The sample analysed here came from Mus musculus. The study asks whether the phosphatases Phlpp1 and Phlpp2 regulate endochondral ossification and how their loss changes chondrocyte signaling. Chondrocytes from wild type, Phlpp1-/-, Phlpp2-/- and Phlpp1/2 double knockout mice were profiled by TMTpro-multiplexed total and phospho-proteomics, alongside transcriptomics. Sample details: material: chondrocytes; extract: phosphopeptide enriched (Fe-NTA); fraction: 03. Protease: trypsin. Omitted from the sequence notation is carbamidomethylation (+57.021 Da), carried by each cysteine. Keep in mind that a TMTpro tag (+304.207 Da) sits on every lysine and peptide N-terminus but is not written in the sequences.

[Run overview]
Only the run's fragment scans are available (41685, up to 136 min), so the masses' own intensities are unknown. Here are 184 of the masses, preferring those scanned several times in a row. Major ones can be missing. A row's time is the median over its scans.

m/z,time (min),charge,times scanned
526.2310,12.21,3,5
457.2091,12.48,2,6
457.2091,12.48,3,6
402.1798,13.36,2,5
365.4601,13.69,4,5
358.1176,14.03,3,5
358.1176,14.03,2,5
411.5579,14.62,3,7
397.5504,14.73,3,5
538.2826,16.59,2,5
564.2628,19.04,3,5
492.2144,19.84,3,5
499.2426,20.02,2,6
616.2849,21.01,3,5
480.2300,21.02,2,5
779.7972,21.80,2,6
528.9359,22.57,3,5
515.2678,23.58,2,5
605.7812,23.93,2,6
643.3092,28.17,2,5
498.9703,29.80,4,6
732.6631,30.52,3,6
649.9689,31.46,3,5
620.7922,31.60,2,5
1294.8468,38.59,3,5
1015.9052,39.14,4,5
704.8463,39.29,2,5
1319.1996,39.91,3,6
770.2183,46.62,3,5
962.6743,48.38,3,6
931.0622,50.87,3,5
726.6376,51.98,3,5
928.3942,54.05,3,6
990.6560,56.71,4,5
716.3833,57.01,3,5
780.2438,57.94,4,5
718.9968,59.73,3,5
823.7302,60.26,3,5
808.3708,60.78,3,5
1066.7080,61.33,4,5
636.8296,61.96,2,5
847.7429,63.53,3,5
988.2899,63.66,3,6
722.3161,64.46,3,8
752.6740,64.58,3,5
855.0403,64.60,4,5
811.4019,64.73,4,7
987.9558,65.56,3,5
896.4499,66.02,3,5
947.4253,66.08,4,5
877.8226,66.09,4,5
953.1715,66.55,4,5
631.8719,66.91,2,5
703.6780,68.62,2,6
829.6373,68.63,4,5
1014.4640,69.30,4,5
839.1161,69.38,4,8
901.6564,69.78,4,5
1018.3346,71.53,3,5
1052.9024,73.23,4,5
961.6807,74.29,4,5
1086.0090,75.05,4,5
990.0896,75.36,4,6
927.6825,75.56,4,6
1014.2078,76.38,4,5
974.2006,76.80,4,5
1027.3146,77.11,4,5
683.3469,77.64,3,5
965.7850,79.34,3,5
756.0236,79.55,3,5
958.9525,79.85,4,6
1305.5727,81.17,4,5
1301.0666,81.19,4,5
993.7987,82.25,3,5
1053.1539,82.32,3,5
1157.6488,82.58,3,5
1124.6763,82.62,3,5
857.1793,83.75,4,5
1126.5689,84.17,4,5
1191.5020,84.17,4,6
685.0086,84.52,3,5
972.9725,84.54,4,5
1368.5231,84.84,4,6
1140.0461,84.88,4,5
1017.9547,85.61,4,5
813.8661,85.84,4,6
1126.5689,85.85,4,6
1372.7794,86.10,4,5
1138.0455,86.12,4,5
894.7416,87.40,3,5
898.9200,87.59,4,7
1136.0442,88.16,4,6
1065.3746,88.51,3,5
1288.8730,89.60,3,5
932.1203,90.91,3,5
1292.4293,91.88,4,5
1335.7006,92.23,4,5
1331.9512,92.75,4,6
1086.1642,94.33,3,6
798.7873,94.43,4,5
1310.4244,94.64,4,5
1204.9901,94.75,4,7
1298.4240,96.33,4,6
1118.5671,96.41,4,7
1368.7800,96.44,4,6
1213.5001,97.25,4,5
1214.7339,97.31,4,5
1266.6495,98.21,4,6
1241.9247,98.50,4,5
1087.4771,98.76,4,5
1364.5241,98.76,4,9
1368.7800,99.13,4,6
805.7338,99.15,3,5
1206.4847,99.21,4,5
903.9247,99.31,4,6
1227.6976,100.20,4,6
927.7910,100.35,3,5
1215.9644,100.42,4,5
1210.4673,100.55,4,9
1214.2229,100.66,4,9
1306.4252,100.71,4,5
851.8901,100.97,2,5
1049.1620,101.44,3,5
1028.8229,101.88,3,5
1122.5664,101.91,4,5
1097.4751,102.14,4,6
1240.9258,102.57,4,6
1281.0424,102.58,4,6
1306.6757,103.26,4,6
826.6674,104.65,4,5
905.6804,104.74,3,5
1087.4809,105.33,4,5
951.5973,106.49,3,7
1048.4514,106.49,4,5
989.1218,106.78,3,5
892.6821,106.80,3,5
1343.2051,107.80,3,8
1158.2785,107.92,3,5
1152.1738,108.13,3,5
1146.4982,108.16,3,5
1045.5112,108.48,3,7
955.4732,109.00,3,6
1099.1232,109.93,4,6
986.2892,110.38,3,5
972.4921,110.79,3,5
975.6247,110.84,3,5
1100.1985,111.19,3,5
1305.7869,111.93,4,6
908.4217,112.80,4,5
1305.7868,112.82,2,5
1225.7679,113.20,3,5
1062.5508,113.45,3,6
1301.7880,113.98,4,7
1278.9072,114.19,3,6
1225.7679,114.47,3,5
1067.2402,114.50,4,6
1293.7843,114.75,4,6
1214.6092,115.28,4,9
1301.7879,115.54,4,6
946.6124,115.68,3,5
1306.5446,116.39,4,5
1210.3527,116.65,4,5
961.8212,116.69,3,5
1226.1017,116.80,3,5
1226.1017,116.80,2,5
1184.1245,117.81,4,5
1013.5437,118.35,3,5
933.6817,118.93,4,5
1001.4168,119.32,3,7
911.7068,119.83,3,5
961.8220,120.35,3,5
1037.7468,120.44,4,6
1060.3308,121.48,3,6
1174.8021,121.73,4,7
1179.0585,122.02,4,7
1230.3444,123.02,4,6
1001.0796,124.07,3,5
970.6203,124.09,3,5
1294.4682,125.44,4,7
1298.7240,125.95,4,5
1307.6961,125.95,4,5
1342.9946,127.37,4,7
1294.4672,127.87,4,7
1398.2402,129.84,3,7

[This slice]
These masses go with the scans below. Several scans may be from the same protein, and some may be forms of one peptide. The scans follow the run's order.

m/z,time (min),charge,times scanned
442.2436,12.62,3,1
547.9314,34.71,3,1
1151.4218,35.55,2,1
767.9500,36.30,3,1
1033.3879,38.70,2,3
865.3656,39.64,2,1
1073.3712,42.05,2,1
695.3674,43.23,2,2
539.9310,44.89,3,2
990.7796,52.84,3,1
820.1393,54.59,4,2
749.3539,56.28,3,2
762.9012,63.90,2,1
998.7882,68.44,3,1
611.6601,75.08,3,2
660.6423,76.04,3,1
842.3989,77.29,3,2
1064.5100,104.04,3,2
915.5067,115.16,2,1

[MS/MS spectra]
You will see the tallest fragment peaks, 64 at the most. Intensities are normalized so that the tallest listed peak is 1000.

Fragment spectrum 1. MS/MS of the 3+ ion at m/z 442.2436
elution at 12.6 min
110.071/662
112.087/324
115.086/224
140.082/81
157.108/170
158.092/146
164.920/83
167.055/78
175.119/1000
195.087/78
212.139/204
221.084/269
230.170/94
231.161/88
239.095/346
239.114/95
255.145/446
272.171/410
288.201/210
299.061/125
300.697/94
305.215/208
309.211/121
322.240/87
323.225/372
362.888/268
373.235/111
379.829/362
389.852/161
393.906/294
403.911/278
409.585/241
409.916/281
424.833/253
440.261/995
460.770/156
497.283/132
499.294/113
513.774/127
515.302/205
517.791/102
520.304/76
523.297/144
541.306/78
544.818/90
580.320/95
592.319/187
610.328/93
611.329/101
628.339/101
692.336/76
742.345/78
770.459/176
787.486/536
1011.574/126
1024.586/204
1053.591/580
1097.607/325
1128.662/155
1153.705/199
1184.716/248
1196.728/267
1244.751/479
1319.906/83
Best candidate: RRS[Phospho]TPAPR
Reliability: low
Also possible: RRST[Phospho]PAPR [low]
From: E3 ubiquitin-protein ligase UBR5 (Ubr5, Q80TP3)
Marked peaks for the first candidate: 112.09 [imm R-NH3] | 157.11 [y1-H2O] | 158.09 [y1-NH3] | 175.12 [y1] | 231.16 [b1 2+] | 255.15 [y2-NH3] | 272.17 [y2] | 300.70 [b2-NH3 2+] | 305.22 [intact tag] | 309.21 [b2 2+] | 409.59 [precursor-H3PO4 3+] | 409.92 [precursor-H3PO4 3+ 13C] | 440.26 [y4] | 523.30 [y5-H2O] | 541.31 [y5] | 610.33 [y6-H3PO4] | 787.49 [b4-H3PO4]

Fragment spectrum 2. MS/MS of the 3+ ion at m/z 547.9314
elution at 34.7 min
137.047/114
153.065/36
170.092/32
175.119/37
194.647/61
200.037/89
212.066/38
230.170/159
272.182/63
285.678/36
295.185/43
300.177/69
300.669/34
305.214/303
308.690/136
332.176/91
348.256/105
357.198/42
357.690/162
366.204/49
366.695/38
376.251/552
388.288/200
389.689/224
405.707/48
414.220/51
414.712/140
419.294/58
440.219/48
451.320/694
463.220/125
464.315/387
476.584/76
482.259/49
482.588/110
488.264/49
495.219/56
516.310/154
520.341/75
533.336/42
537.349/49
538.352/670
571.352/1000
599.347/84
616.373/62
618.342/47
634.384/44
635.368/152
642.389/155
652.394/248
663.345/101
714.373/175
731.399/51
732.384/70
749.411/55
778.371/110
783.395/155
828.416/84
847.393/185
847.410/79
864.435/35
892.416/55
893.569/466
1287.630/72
Best candidate: AAS[Phospho]M[Oxidation]DNNSK
Reliability: high
From: Forkhead box protein O1 (Foxo1, Q9R1E0)
Marked peaks: 305.21 [intact tag] | 348.26 [a1] | 376.25 [b1] | 419.29 [a2] | 451.32 [y1] | 516.31 [b3-H3PO4] | 520.34 [y2-H2O] | 538.35 [y2] | 634.38 [y3-H2O] | 635.37 [y3-NH3] | 652.39 [y3] | 663.35 [b4-H3PO4] | 749.41 [y4-NH3] | 778.37 [b5-H3PO4] | 864.44 [y5-NH3] | 892.42 [b6-H3PO4]

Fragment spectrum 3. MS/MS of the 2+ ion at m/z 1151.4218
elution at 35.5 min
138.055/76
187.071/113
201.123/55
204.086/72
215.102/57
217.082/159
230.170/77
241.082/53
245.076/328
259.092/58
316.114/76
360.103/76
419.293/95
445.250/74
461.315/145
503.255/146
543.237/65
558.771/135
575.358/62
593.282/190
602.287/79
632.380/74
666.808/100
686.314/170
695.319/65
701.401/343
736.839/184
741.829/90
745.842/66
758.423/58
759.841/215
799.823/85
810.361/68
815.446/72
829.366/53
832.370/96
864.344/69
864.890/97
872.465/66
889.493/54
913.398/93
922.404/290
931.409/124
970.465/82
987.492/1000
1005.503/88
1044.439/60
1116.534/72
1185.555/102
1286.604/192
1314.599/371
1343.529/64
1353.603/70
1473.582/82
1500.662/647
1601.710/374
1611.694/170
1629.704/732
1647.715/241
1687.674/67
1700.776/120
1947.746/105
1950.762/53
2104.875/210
Best candidate: RGGGS[Phospho]GGGDES[Phospho]EGEEVDED
Reliability: high
From: Transcriptional regulator protein Pur-beta (Purb, O35295)
Marked peaks: 245.08 [y2-H2O] | 316.11 [int EGE] | 360.10 [y3-H2O] | 461.32 [b1] | 543.24 [b9 2+] | 558.77 [b10-H3PO4 2+] | 575.36 [b3] | 632.38 [b4] | 701.40 [b5-H3PO4] | 758.42 [b6-H3PO4] | 799.82 [b14-H3PO4 2+] | 815.45 [b7-H3PO4] | 864.34 [b15-H3PO4 2+] | 872.47 [b8-H3PO4] | 987.49 [b9-H3PO4] | 1116.53 [b10-H3PO4]

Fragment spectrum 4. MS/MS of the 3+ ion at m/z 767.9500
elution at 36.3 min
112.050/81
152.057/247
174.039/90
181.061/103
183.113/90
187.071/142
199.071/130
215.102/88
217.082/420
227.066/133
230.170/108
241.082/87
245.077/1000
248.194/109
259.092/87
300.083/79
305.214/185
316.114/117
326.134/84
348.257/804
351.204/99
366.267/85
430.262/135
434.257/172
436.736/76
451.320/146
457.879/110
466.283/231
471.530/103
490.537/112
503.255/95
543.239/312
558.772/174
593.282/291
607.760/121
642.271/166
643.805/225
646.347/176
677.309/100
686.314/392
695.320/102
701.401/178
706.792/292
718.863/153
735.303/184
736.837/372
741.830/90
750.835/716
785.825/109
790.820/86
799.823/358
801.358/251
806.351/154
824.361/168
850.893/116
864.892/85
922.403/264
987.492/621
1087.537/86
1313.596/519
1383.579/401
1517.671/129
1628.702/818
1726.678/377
Best candidate: RGGGS[Phospho]GGGDES[Phospho]EGEEVDED
Reliability: fairly high
From: Transcriptional regulator protein Pur-beta (Purb, O35295)
Marked peaks: 245.08 [y2-H2O] | 305.21 [intact tag] | 316.11 [int EGE] | 351.20 [b5-H3PO4 2+] | 436.74 [b8-H3PO4 2+] | 543.24 [b9 2+] | 558.77 [b10-H3PO4 2+] | 607.76 [b10 2+] | 642.27 [b11-H3PO4 2+] | 701.40 [b5-H3PO4] | 706.79 [b12-H3PO4 2+] | 735.30 [precursor-H3PO4 3+] | 799.82 [b14-H3PO4 2+] | 987.49 [b9-H3PO4]

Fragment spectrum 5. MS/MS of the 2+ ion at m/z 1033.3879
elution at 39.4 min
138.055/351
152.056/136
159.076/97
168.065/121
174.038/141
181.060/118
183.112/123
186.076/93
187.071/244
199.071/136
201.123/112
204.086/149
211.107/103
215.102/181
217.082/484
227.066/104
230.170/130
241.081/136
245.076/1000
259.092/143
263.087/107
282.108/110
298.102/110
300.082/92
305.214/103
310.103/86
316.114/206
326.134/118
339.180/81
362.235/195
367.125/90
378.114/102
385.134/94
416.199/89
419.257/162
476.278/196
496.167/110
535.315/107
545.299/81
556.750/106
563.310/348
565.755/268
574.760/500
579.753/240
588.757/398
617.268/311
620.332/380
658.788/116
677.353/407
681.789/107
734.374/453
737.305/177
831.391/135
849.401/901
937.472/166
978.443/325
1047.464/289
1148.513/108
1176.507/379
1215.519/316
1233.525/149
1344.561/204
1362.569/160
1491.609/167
Best candidate: GGGSGGGDES[Phospho]EGEEVDED
Reliability: high
From: Transcriptional regulator protein Pur-beta (Purb, O35295)
Marked peaks: 159.08 [int EG-CO] | 187.07 [int EG] | 215.10 [int VD] | 241.08 [int EE-H2O] | 245.08 [y2-H2O] | 259.09 [int EE] | 263.09 [y2] | 298.10 [int EGE-H2O] | 305.21 [intact tag] | 316.11 [int EGE] | 362.24 [b1] | 378.11 [y3] | 419.26 [b2] | 476.28 [b3] | 535.32 [a4] | 545.30 [b4-H2O] | 563.31 [b4] | 620.33 [b5] | 677.35 [b6] | 734.37 [b7] | 831.39 [b8-H2O] | 849.40 [b8] | 978.44 [b9] | 1047.46 [b10-H3PO4] | 1176.51 [b11-H3PO4] | 1233.53 [b12-H3PO4] | 1362.57 [b13-H3PO4] | 1491.61 [b14-H3PO4]

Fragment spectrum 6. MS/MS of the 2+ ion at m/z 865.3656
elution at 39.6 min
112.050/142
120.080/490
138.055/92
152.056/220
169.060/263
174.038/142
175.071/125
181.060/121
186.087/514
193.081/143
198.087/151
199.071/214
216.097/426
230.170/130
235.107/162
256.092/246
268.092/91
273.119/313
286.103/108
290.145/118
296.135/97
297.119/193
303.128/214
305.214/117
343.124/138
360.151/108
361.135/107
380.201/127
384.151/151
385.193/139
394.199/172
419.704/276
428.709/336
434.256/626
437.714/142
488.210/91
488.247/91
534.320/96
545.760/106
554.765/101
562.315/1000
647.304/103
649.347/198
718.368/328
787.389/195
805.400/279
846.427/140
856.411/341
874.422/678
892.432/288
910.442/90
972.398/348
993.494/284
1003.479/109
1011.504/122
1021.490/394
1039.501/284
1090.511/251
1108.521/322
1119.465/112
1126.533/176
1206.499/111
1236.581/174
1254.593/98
Best candidate: EQSS[Phospho]SSFSQGQSS
Reliability: medium
Also possible: EQSSS[Phospho]SFSQGQSS [very low]; EQSSSS[Phospho]FSQGQSS [very low]
From: Keratin, type I cytoskeletal 16 (KRT16, P08779, Homo sapiens) (or a close relative), a common contaminant
Marked peaks for the first candidate: 120.08 [imm F] | 175.07 [y2-H2O] | 193.08 [y2] | 273.12 [int SQG] | 303.13 [y3-H2O] | 305.21 [intact tag] | 360.15 [y4-H2O] | 361.14 [y4-NH3] | 434.26 [b1] | 488.21 [y5-H2O] | 534.32 [a2] | 562.32 [b2] | 649.35 [b3] | 718.37 [b4-H3PO4] | 805.40 [b5-H3PO4] | 892.43 [b6-H3PO4] | 972.40 [b6-H2O] | 1039.50 [b7-H3PO4] | 1119.47 [b7-H2O] | 1126.53 [b8-H3PO4] | 1206.50 [b8-H2O] | 1254.59 [b9-H3PO4]

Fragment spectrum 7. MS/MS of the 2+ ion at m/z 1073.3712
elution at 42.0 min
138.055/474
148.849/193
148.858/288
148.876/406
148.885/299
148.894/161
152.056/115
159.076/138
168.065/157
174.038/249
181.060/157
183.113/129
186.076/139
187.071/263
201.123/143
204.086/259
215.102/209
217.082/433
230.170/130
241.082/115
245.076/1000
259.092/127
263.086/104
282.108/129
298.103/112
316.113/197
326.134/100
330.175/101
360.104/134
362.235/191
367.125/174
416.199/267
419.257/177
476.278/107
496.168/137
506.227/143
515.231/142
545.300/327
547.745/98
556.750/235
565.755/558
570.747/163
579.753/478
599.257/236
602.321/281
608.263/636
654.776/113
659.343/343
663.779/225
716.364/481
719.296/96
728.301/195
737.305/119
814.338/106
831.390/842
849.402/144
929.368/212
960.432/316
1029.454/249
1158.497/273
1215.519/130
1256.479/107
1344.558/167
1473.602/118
Relative to scan 5, this peptide measures about 79.97 Da heavier. Recurring here: that scan's b1, b2, b3 and y2. Moved by the same mass: scan 5's b7 to 814.34, b8 to 929.37.
Best candidate: GGGS[Phospho]GGGDES[Phospho]EGEEVDED
Reliability: high
From: Transcriptional regulator protein Pur-beta (Purb, O35295)
Marked peaks: 245.08 [y2-H2O] | 263.09 [y2] | 298.10 [int EGE-H2O] | 316.11 [int EGE] | 360.10 [y3-H2O] | 362.24 [b1] | 419.26 [b2] | 476.28 [b3] | 545.30 [b4-H3PO4] | 602.32 [b5-H3PO4] | 659.34 [b6-H3PO4] | 716.36 [b7-H3PO4] | 814.34 [b7] | 831.39 [b8-H3PO4] | 929.37 [b8] | 960.43 [b9-H3PO4] | 1256.48 [b11-H3PO4]

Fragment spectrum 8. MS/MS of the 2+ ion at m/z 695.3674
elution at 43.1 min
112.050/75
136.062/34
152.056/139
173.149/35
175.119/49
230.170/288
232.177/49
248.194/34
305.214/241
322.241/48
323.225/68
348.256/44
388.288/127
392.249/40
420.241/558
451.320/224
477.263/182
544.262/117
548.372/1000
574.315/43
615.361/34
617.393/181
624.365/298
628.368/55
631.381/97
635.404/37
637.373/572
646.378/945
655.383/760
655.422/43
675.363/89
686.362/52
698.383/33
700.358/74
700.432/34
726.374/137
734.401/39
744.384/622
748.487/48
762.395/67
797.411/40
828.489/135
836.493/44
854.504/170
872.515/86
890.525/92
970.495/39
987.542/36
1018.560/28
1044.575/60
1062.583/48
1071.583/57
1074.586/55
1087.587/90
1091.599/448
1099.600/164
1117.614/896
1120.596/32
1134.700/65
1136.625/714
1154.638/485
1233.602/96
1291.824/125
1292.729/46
Best candidate: DGPTS[Phospho]PK
Reliability: high
From: PH-interacting protein (Phip, Q8VDD9)
Marked peaks: 305.21 [intact tag] | 392.25 [a1] | 420.24 [b1] | 451.32 [y1] | 477.26 [b2] | 548.37 [y2] | 574.32 [b3] | 617.39 [y3-H3PO4] | 646.38 [precursor-H3PO4 2+] | 675.36 [b4] | 686.36 [precursor-H2O 2+] | 744.38 [b5-H3PO4] | 872.52 [y6-H3PO4] | 970.50 [y6]

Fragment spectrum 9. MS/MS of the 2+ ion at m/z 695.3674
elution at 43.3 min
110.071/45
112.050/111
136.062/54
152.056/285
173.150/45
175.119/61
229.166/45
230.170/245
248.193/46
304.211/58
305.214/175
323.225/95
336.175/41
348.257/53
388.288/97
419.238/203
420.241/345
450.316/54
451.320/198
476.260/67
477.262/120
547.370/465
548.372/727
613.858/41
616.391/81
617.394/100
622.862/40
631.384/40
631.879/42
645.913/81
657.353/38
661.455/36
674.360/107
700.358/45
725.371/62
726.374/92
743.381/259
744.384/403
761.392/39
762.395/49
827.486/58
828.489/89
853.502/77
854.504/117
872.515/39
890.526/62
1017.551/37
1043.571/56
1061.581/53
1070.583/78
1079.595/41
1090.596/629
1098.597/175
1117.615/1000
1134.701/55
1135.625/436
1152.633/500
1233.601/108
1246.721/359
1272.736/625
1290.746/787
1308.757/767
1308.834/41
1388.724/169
The same precursor as scan 8 and at about the same time. Shared peaks include scan 8's b1, b2, y1 and y2.
Best candidate: DGPTS[Phospho]PK
Reliability: fairly high
From: PH-interacting protein (Phip, Q8VDD9)
Marked peaks: 305.21 [intact tag] | 420.24 [b1] | 451.32 [y1] | 477.26 [b2] | 548.37 [y2] | 617.39 [y3-H3PO4] | 657.35 [b4-H2O] | 744.38 [b5-H3PO4] | 872.52 [y6-H3PO4]

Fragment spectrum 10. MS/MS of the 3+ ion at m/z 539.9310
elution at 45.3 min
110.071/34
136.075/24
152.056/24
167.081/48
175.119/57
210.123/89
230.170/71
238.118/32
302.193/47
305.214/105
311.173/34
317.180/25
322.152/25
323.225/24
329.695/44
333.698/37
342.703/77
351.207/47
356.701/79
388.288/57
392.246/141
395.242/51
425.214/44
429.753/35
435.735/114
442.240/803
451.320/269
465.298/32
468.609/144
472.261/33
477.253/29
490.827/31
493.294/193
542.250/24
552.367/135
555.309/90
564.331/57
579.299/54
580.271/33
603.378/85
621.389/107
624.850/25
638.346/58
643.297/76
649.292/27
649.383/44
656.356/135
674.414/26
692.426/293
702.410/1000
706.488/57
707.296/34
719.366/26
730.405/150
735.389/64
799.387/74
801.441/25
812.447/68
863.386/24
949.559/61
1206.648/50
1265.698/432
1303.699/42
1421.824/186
Best candidate: STAS[Phospho]PAS[Phospho]TK
Reliability: high
From: Protein kinase C binding protein 1 (Zmynd8, Q80Y82)
Marked peaks: 305.21 [intact tag] | 392.25 [b1] | 395.24 [y5-H3PO4 2+] | 451.32 [y1] | 465.30 [a2] | 493.29 [b2] | 552.37 [y2] | 564.33 [b3] | 621.39 [y3-H3PO4] | 692.43 [y4-H3PO4] | 719.37 [y3] | 730.41 [b5-H3PO4] | 801.44 [b6-H3PO4]

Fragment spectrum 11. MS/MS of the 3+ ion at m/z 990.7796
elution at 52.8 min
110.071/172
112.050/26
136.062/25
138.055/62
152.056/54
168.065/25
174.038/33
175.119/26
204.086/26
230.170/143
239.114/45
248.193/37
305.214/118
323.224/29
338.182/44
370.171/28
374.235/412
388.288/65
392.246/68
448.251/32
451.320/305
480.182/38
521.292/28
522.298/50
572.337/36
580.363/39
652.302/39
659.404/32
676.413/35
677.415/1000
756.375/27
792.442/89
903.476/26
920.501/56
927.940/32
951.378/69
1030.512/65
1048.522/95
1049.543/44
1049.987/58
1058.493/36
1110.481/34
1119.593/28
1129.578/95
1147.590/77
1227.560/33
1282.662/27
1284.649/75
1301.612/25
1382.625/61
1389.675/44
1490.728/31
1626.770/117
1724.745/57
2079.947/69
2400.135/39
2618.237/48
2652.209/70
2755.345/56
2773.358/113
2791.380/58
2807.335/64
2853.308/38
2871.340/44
Best candidate: S[Phospho]PTSTNSSVHTGS[Phospho]DVEQDPEK
Reliability: medium
Also possible: SPT[Phospho]STNSSVHTGS[Phospho]DVEQDPEK [very low]; SPTS[Phospho]TNSSVHTGS[Phospho]DVEQDPEK [very low]
From: Protein kinase C binding protein 1 (Zmynd8, Q80Y82)
Marked peaks for the first candidate: 110.07 [imm H] | 239.11 [int HT] | 305.21 [intact tag] | 338.18 [int VHT] | 451.32 [y1] | 572.34 [b3-H3PO4] | 580.36 [y2] | 652.30 [b3-H2O] | 659.40 [y3-H2O] | 677.42 [y3] | 792.44 [y4] | 903.48 [y5-NH3] | 920.50 [y5] | 1048.52 [b8-H3PO4] | 1049.54 [y6] | 1147.59 [b9-H3PO4] | 1227.56 [b9-H2O] | 1284.65 [b10-H3PO4] | 1382.63 [b10] | 1389.68 [y10-H3PO4] | 1490.73 [y11-H3PO4] | 1724.75 [b14-H3PO4]

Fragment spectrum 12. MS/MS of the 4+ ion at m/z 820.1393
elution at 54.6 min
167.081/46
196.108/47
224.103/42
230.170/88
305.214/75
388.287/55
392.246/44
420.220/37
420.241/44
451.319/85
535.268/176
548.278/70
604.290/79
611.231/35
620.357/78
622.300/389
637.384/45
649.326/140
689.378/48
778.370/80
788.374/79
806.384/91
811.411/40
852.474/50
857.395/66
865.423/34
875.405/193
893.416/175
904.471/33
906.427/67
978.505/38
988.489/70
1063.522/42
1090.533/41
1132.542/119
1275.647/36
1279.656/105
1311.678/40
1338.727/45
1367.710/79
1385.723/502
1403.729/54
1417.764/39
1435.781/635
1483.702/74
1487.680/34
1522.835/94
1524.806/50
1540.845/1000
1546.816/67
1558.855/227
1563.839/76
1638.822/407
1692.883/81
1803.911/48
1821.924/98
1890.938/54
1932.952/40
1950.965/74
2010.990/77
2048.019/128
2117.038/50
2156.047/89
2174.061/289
Best candidate: DDSPSSLGS[Phospho]PEEEQPKQETGASASR
Reliability: high
From: Rho GTPase-activating protein 31 (Arhgap31, A6X8Z5)
Marked peaks: 305.21 [intact tag] | 392.25 [a1] | 420.22 [y4] | 420.24 [b1] | 535.27 [b2] | 548.28 [y6] | 604.29 [b3-H2O] | 622.30 [b3] | 649.33 [y7] | 778.37 [y8] | 788.37 [b5-H2O] | 806.38 [b5] | 865.42 [a6] | 875.41 [b6-H2O] | 893.42 [b6] | 906.43 [y9] | 988.49 [b7-H2O] | 1063.52 [b8] | 1132.54 [b9-H3PO4] | 1338.73 [y10] | 1417.76 [y11-H2O] | 1435.78 [y11] | 1487.68 [b12-H3PO4] | 1546.82 [y12-NH3] | 1563.84 [y12] | 1692.88 [y13] | 1803.91 [y14-H2O] | 1821.92 [y14] | 1932.95 [y15-H2O] | 1950.97 [y15] | 2048.02 [y16] | 2117.04 [y17-H3PO4] | 2174.06 [y18-H3PO4]

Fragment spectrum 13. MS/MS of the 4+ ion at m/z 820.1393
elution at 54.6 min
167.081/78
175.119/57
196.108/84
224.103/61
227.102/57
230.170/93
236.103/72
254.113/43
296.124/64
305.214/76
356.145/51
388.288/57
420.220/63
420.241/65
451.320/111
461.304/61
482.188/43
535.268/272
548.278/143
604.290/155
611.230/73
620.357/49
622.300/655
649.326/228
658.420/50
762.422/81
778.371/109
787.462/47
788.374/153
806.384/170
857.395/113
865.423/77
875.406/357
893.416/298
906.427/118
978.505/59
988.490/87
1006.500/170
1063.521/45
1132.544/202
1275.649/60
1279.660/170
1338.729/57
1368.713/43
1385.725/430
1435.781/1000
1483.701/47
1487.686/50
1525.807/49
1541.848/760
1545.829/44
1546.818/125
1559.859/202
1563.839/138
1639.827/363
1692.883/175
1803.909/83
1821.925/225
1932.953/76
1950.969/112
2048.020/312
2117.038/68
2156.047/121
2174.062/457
The same precursor as scan 12 and at about the same time. Recurring here: scan 12's y9, y10, y11, y12, y13, y14, y15 and y16.
Best candidate: DDSPSSLGS[Phospho]PEEEQPKQETGASASR
Reliability: high
From: Rho GTPase-activating protein 31 (Arhgap31, A6X8Z5)
Marked peaks: 175.12 [y1] | 227.10 [int PE] | 305.21 [intact tag] | 356.15 [int PEE] | 420.22 [y4] | 420.24 [b1] | 535.27 [b2] | 548.28 [y6] | 604.29 [b3-H2O] | 622.30 [b3] | 649.33 [y7] | 658.42 [int QPK] | 778.37 [y8] | 787.46 [int EQPK] | 788.37 [b5-H2O] | 806.38 [b5] | 865.42 [a6] | 875.41 [b6-H2O] | 893.42 [b6] | 906.43 [y9] | 978.51 [a7] | 988.49 [b7-H2O] | 1006.50 [b7] | 1063.52 [b8] | 1132.54 [b9-H3PO4] | 1338.73 [y10] | 1435.78 [y11] | 1487.69 [b12-H3PO4] | 1545.83 [y12-H2O] | 1546.82 [y12-NH3] | 1563.84 [y12] | 1692.88 [y13] | 1803.91 [y14-H2O] | 1821.93 [y14] | 1932.95 [y15-H2O] | 1950.97 [y15] | 2048.02 [y16] | 2117.04 [y17-H3PO4] | 2174.06 [y18-H3PO4]

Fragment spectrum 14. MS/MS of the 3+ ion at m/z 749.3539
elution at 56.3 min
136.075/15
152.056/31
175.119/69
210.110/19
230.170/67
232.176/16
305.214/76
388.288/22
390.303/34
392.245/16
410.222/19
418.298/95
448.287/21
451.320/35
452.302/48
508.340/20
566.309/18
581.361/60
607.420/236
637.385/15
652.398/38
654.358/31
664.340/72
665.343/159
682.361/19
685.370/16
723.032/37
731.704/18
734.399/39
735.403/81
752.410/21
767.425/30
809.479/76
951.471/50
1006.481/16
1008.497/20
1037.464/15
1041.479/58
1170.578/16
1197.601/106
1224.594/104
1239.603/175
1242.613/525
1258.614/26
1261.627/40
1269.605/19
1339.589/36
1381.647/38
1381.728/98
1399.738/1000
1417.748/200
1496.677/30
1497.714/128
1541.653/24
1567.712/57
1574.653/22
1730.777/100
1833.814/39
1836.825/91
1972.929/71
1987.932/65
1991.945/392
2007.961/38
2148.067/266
Best candidate: LYADS[Phospho]DSGEDSDKR
Reliability: high
From: Kinesin-like protein KIF1C (Kif1c, O35071)
Marked peaks: 136.08 [imm Y] | 175.12 [y1] | 305.21 [intact tag] | 390.30 [a1] | 418.30 [b1] | 581.36 [b2] | 607.42 [y2] | 652.40 [b3] | 767.43 [b4] | 809.48 [y4] | 951.47 [b6-H3PO4] | 1197.60 [y8] | 1339.59 [b10-H3PO4] | 1381.65 [y10-H3PO4] | 1496.68 [y11-H3PO4] | 1541.65 [b12-H3PO4] | 1567.71 [y12-H3PO4] | 1730.78 [y13-H3PO4]

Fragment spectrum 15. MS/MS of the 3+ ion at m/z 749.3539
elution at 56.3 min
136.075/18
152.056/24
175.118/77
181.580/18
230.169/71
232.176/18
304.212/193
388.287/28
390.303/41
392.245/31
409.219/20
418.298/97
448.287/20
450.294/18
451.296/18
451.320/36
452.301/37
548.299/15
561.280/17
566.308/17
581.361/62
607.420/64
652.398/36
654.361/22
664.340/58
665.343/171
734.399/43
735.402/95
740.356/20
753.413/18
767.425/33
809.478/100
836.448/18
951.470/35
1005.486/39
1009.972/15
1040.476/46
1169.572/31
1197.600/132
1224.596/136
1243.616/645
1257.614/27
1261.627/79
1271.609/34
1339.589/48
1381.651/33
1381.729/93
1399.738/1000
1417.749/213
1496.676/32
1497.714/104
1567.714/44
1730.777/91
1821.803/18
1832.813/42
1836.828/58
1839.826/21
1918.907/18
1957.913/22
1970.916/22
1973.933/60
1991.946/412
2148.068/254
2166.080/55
Same precursor as scan 14 and at about the same time. The peaks in common include that scan's b1, b2, b3, b4, y1, y2, y4 and y8.
Best candidate: LYADS[Phospho]DSGEDSDKR
Reliability: high
From: Kinesin-like protein KIF1C (Kif1c, O35071)
Marked peaks: 136.08 [imm Y] | 175.12 [y1] | 304.21 [y2 2+] | 390.30 [a1] | 418.30 [b1] | 581.36 [b2] | 607.42 [y2] | 652.40 [b3] | 767.43 [b4] | 809.48 [y4] | 836.45 [b5-H3PO4] | 951.47 [b6-H3PO4] | 1197.60 [y8] | 1339.59 [b10-H3PO4] | 1381.65 [y10-H3PO4] | 1496.68 [y11-H3PO4] | 1567.71 [y12-H3PO4] | 1730.78 [y13-H3PO4]

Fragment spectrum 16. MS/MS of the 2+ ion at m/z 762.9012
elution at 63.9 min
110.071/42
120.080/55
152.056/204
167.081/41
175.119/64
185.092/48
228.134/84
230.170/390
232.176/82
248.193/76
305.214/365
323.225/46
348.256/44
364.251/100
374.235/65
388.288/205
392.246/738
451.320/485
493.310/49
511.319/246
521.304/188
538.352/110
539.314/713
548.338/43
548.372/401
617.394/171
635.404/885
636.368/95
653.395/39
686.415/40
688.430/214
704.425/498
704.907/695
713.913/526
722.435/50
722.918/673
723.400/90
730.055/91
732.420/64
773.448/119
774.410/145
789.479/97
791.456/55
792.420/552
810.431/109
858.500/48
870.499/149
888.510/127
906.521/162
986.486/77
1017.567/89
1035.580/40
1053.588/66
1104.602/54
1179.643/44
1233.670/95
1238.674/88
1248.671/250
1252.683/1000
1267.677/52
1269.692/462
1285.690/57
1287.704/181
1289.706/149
Best candidate: SFPSS[Phospho]PSK
Reliability: fairly high
From: Histone-lysine N-methyltransferase EHMT2 (Ehmt2, Q9Z148)
Marked peaks: 120.08 [imm F] | 167.08 [int PS-H2O] | 185.09 [int PS] | 305.21 [intact tag] | 364.25 [a1] | 392.25 [b1] | 451.32 [y1] | 511.32 [a2] | 521.30 [b2-H2O] | 538.35 [y2] | 539.31 [b2] | 617.39 [y3-H2O] | 635.40 [y3] | 636.37 [b3] | 704.43 [y4-H3PO4] | 713.91 [precursor-H3PO4 2+] | 723.40 [b4] | 791.46 [y5-H3PO4] | 792.42 [b5-H3PO4] | 888.51 [y6-H3PO4] | 986.49 [y6] | 1035.58 [y7-H3PO4]

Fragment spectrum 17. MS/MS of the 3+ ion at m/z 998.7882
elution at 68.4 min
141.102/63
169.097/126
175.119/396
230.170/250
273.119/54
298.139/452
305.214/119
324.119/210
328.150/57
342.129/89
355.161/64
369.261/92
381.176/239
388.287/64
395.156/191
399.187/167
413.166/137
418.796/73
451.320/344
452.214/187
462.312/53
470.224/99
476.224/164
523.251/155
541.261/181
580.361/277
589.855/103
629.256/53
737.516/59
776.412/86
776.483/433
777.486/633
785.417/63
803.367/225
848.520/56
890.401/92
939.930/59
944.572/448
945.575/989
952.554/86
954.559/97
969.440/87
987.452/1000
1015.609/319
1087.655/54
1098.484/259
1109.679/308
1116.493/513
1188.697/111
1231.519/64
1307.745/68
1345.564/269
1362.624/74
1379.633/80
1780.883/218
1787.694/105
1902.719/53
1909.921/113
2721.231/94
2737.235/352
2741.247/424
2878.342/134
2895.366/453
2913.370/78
Best candidate: KVSADS[Phospho]EEDNDEPSPTEWDR
Reliability: high
From: WASP homolog-associated protein with actin, membranes and microtubules (Whamm, Q571B6)
Marked peaks: 175.12 [y1] | 273.12 [y2-NH3] | 305.21 [intact tag] | 324.12 [int DEP-H2O] | 328.15 [int PTE] | 342.13 [int DEP] | 369.26 [b1 2+] | 418.80 [b2 2+] | 462.31 [b3 2+] | 476.22 [y3] | 589.86 [b6-H3PO4 2+] | 629.26 [int PTEWD] | 737.52 [b1] | 776.41 [b9-H3PO4 2+] | 803.37 [y6] | 890.40 [y7] | 939.93 [b11 2+] | 969.44 [y8-H2O] | 987.45 [y8] | 1098.48 [y9-H2O] | 1109.68 [b5] | 1116.49 [y9] | 1231.52 [y10] | 1307.75 [b7-H3PO4] | 1345.56 [y11] | 1780.88 [b11-H3PO4] | 1787.69 [y15-H3PO4] | 1902.72 [y16-H3PO4] | 1909.92 [b12-H3PO4]

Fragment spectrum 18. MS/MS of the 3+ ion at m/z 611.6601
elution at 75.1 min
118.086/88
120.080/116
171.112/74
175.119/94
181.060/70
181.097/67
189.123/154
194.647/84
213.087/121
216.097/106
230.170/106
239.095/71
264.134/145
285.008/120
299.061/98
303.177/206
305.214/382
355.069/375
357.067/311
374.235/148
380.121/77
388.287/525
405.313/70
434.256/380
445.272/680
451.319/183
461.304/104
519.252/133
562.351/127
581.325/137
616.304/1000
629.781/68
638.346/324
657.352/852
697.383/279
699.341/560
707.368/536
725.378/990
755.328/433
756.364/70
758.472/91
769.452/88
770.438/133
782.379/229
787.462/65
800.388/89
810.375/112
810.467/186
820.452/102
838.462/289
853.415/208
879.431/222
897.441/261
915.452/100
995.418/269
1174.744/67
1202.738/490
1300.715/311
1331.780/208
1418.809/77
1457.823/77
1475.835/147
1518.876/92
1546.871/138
Best candidate: S[Phospho]APDLKESGAAV
Reliability: high
From: Kinesin-like protein KIF1C (Kif1c, O35071)
Marked peaks: 118.09 [y1] | 171.11 [y2-H2O] | 189.12 [y2] | 216.10 [int SGA] | 305.21 [intact tag] | 445.27 [b2-H3PO4] | 657.35 [b4-H3PO4] | 755.33 [b4] | 758.47 [int PDLK] | 770.44 [b5-H3PO4] | 1202.74 [b6-H3PO4] | 1300.72 [b6] | 1331.78 [b7-H3PO4] | 1418.81 [b8-H3PO4] | 1475.84 [b9-H3PO4] | 1546.87 [b10-H3PO4]

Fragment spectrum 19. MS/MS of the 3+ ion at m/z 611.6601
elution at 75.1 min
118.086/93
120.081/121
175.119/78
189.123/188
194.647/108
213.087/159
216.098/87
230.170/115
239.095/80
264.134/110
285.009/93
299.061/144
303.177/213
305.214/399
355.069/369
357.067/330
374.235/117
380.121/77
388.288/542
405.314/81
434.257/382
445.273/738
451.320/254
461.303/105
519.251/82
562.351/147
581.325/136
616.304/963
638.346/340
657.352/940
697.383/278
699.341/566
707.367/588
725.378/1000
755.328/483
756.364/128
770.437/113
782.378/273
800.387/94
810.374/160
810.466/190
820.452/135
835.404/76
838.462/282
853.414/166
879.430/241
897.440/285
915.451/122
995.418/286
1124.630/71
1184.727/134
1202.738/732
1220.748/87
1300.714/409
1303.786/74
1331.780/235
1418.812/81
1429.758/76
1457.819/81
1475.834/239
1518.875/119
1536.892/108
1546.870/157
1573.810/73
Same precursor as scan 18 and at about the same time. The peaks in common include that scan's b4, b6, y1 and y2.
Best candidate: S[Phospho]APDLKESGAAV
Reliability: high
From: Kinesin-like protein KIF1C (Kif1c, O35071)
Marked peaks: 118.09 [y1] | 189.12 [y2] | 216.10 [int SGA] | 305.21 [intact tag] | 445.27 [b2-H3PO4] | 657.35 [b4-H3PO4] | 755.33 [b4] | 770.44 [b5-H3PO4] | 1202.74 [b6-H3PO4] | 1300.71 [b6] | 1331.78 [b7-H3PO4] | 1418.81 [b8-H3PO4] | 1429.76 [b7] | 1475.83 [b9-H3PO4] | 1546.87 [b10-H3PO4] | 1573.81 [b9]

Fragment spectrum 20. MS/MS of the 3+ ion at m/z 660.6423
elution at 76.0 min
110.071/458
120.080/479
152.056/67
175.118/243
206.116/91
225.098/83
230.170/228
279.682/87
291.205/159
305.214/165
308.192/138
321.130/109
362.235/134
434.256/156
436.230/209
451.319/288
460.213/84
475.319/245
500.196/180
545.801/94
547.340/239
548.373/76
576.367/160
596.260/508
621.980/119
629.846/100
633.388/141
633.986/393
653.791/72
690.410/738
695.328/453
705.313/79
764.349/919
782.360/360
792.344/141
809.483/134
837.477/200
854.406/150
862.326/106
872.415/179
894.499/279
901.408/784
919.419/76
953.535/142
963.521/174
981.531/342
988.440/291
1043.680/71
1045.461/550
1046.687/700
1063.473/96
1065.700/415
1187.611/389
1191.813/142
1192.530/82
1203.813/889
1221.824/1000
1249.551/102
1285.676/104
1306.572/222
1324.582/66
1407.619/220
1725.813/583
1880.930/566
Best candidate: GLTGGFGSHS[Phospho]VCGGFR
Reliability: high
Marked peaks: 110.07 [imm H] | 120.08 [imm F] | 175.12 [y1] | 225.10 [int SH] | 305.21 [intact tag] | 362.24 [b1] | 436.23 [y4] | 475.32 [b2] | 500.20 [y8 2+] | 548.37 [a3] | 576.37 [b3] | 596.26 [y5] | 633.39 [b4] | 653.79 [y13-H3PO4 2+] | 690.41 [b5] | 695.33 [y6] | 764.35 [y7-H3PO4] | 809.48 [a6] | 837.48 [b6] | 854.41 [b15-H3PO4 2+] | 862.33 [y7] | 894.50 [b7] | 901.41 [y8-H3PO4] | 953.54 [a8] | 963.52 [b8-H2O] | 981.53 [b8] | 988.44 [y9-H3PO4] | 1045.46 [y10-H3PO4] | 1187.61 [b10-H3PO4] | 1192.53 [y11-H3PO4] | 1249.55 [y12-H3PO4] | 1306.57 [y13-H3PO4] | 1407.62 [y14-H3PO4]

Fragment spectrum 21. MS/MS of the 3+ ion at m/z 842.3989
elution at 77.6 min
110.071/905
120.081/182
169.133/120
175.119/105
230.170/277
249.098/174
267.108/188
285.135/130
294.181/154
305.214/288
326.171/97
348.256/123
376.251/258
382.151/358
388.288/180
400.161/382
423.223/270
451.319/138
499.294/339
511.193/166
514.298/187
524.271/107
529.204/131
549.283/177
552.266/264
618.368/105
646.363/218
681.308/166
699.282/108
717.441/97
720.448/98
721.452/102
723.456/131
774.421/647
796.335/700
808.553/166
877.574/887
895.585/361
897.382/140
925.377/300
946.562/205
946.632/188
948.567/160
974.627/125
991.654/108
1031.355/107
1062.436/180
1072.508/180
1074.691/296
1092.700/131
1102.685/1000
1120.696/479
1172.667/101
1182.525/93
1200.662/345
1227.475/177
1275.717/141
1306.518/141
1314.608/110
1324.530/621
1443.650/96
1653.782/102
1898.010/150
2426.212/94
Best candidate: GHFQPLENQSECLS[Phospho]PELR
Reliability: fairly high
From: Zinc finger protein 655 (Znf655, Q9CZP3)
Marked peaks: 110.07 [imm H] | 120.08 [imm F] | 175.12 [y1] | 305.21 [intact tag] | 499.29 [b2] | 514.30 [y4] | 618.37 [a3] | 646.36 [b3] | 774.42 [b4] | 1072.51 [y9-H3PO4] | 1314.61 [y11-H3PO4] | 1443.65 [y12-H3PO4] | 1653.78 [y14-H3PO4]

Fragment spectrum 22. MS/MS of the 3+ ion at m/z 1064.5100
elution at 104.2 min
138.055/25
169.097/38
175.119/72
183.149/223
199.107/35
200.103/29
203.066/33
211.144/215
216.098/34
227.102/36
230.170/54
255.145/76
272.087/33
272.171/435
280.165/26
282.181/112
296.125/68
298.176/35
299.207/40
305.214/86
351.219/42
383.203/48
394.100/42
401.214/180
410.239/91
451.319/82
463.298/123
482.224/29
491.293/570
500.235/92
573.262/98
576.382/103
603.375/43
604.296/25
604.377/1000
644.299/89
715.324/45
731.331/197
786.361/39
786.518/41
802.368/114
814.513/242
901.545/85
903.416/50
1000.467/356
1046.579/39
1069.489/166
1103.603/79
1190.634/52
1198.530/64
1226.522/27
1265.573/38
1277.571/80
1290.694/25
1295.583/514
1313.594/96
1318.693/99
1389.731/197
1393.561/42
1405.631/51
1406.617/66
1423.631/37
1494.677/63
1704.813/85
Best candidate: WIPLSSDSQAPLAQPES[Phospho]PTASAGDEPR
Reliability: high
From: OTU domain-containing protein 7B (Otud7b, B2RUR8)
Marked peaks: 169.10 [int AP] | 175.12 [y1] | 183.15 [int IP-CO] | 199.11 [int PT] | 200.10 [int QA] | 203.07 [int SD] | 211.14 [int IP] | 216.10 [int SQ] | 227.10 [int PE] | 255.15 [y2-NH3] | 272.17 [y2] | 280.17 [int PLS-H2O] | 282.18 [int APL] | 298.18 [int PLS] | 305.21 [intact tag] | 383.20 [y3-H2O] | 394.10 [int PES[Phospho]] | 401.21 [y3] | 410.24 [int QAPL] | 463.30 [a1] | 491.29 [b1] | 500.24 [int PLSSD] | 573.26 [y5] | 576.38 [a2] | 604.38 [b2] | 644.30 [y6] | 731.33 [y7] | 786.52 [a4] | 802.37 [y8] | 814.51 [b4] | 901.55 [b5] | 903.42 [y9] | 1000.47 [y10] | 1069.49 [y11-H3PO4] | 1103.60 [b7] | 1190.63 [b8] | 1198.53 [y12-H3PO4] | 1290.69 [a9] | 1295.58 [y13-H3PO4] | 1318.69 [b9] | 1389.73 [b10] | 1393.56 [y13] | 1423.63 [y14-H3PO4] | 1494.68 [y15-H3PO4] | 1704.81 [y17-H3PO4]

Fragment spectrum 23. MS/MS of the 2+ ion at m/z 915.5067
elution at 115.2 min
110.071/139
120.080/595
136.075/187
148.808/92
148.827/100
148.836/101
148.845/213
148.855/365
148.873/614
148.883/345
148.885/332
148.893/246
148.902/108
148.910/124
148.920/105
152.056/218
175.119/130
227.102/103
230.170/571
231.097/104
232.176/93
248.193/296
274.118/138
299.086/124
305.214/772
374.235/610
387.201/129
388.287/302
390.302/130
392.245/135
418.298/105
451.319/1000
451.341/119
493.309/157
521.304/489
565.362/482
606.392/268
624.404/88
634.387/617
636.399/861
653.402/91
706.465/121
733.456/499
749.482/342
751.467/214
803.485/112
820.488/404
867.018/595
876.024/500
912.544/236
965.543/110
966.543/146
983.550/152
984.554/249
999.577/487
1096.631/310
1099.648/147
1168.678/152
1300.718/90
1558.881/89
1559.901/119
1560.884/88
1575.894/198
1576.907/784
Best candidate: S[Phospho]FLVSYIANK
Reliability: high
From: Glutamine--tRNA ligase (Qars1, Q8BML9)
Marked peaks: 120.08 [imm F] | 136.08 [imm Y] | 305.21 [intact tag] | 451.32 [y1] | 521.30 [b2-H3PO4] | 565.36 [y2] | 634.39 [b3-H3PO4] | 636.40 [y3] | 733.46 [b4-H3PO4] | 749.48 [y4] | 820.49 [b5-H3PO4] | 912.54 [y5] | 983.55 [b6-H3PO4] | 999.58 [y6] | 1096.63 [b7-H3PO4]

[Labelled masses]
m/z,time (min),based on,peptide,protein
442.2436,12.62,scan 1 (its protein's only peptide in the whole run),RRS[Phospho]TPAPR (site uncertain),Ubr5 (rests on one peptide)
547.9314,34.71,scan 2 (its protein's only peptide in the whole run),AAS[Phospho]M[Oxidation]DNNSK,Foxo1 (rests on one peptide)
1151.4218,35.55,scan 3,RGGGS[Phospho]GGGDES[Phospho]EGEEVDED,Purb
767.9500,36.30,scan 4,RGGGS[Phospho]GGGDES[Phospho]EGEEVDED,Purb
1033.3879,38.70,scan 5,GGGSGGGDES[Phospho]EGEEVDED,Purb
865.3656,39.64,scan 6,EQSS[Phospho]SSFSQGQSS (site uncertain),"KRT16 of Homo sapiens (or a close relative), a contaminant"
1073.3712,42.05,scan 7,GGGS[Phospho]GGGDES[Phospho]EGEEVDED,Purb
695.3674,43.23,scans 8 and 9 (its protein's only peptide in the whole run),DGPTS[Phospho]PK,Phip (rests on one peptide)
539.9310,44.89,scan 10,STAS[Phospho]PAS[Phospho]TK,Zmynd8
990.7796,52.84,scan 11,S[Phospho]PTSTNSSVHTGS[Phospho]DVEQDPEK (site uncertain),Zmynd8
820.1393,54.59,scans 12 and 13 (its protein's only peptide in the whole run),DDSPSSLGS[Phospho]PEEEQPKQETGASASR,Arhgap31 (rests on one peptide)
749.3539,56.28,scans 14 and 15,LYADS[Phospho]DSGEDSDKR,Kif1c
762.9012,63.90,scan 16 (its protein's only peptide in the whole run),SFPSS[Phospho]PSK,Ehmt2 (rests on one peptide)
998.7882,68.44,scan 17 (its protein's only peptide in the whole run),KVSADS[Phospho]EEDNDEPSPTEWDR,Whamm (rests on one peptide)
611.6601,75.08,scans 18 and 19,S[Phospho]APDLKESGAAV,Kif1c
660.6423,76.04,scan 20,GLTGGFGSHS[Phospho]VCGGFR,-
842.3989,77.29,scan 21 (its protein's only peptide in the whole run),GHFQPLENQSECLS[Phospho]PELR,Znf655 (rests on one peptide)
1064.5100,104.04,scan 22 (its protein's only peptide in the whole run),WIPLSSDSQAPLAQPES[Phospho]PTASAGDEPR,Otud7b (rests on one peptide)
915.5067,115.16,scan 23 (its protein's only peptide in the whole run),S[Phospho]FLVSYIANK,Qars1 (rests on one peptide)

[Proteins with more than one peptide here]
- Scans 3, 4, 5 and 7: 2 peptides of Transcriptional regulator protein Pur-beta (Purb, O35295). These scans cover residues 306-324 of its 324 residues.
- Scans 10 and 11: 2 peptides of Protein kinase C binding protein 1 (Zmynd8, Q80Y82). These scans cover residues 456-476 and 496-504 of its 1255 residues.
- Scans 14, 15, 18 and 19: 2 peptides of Kinesin-like protein KIF1C (Kif1c, O35071). These scans cover residues 670-683 and 1089-1100 of its 1100 residues.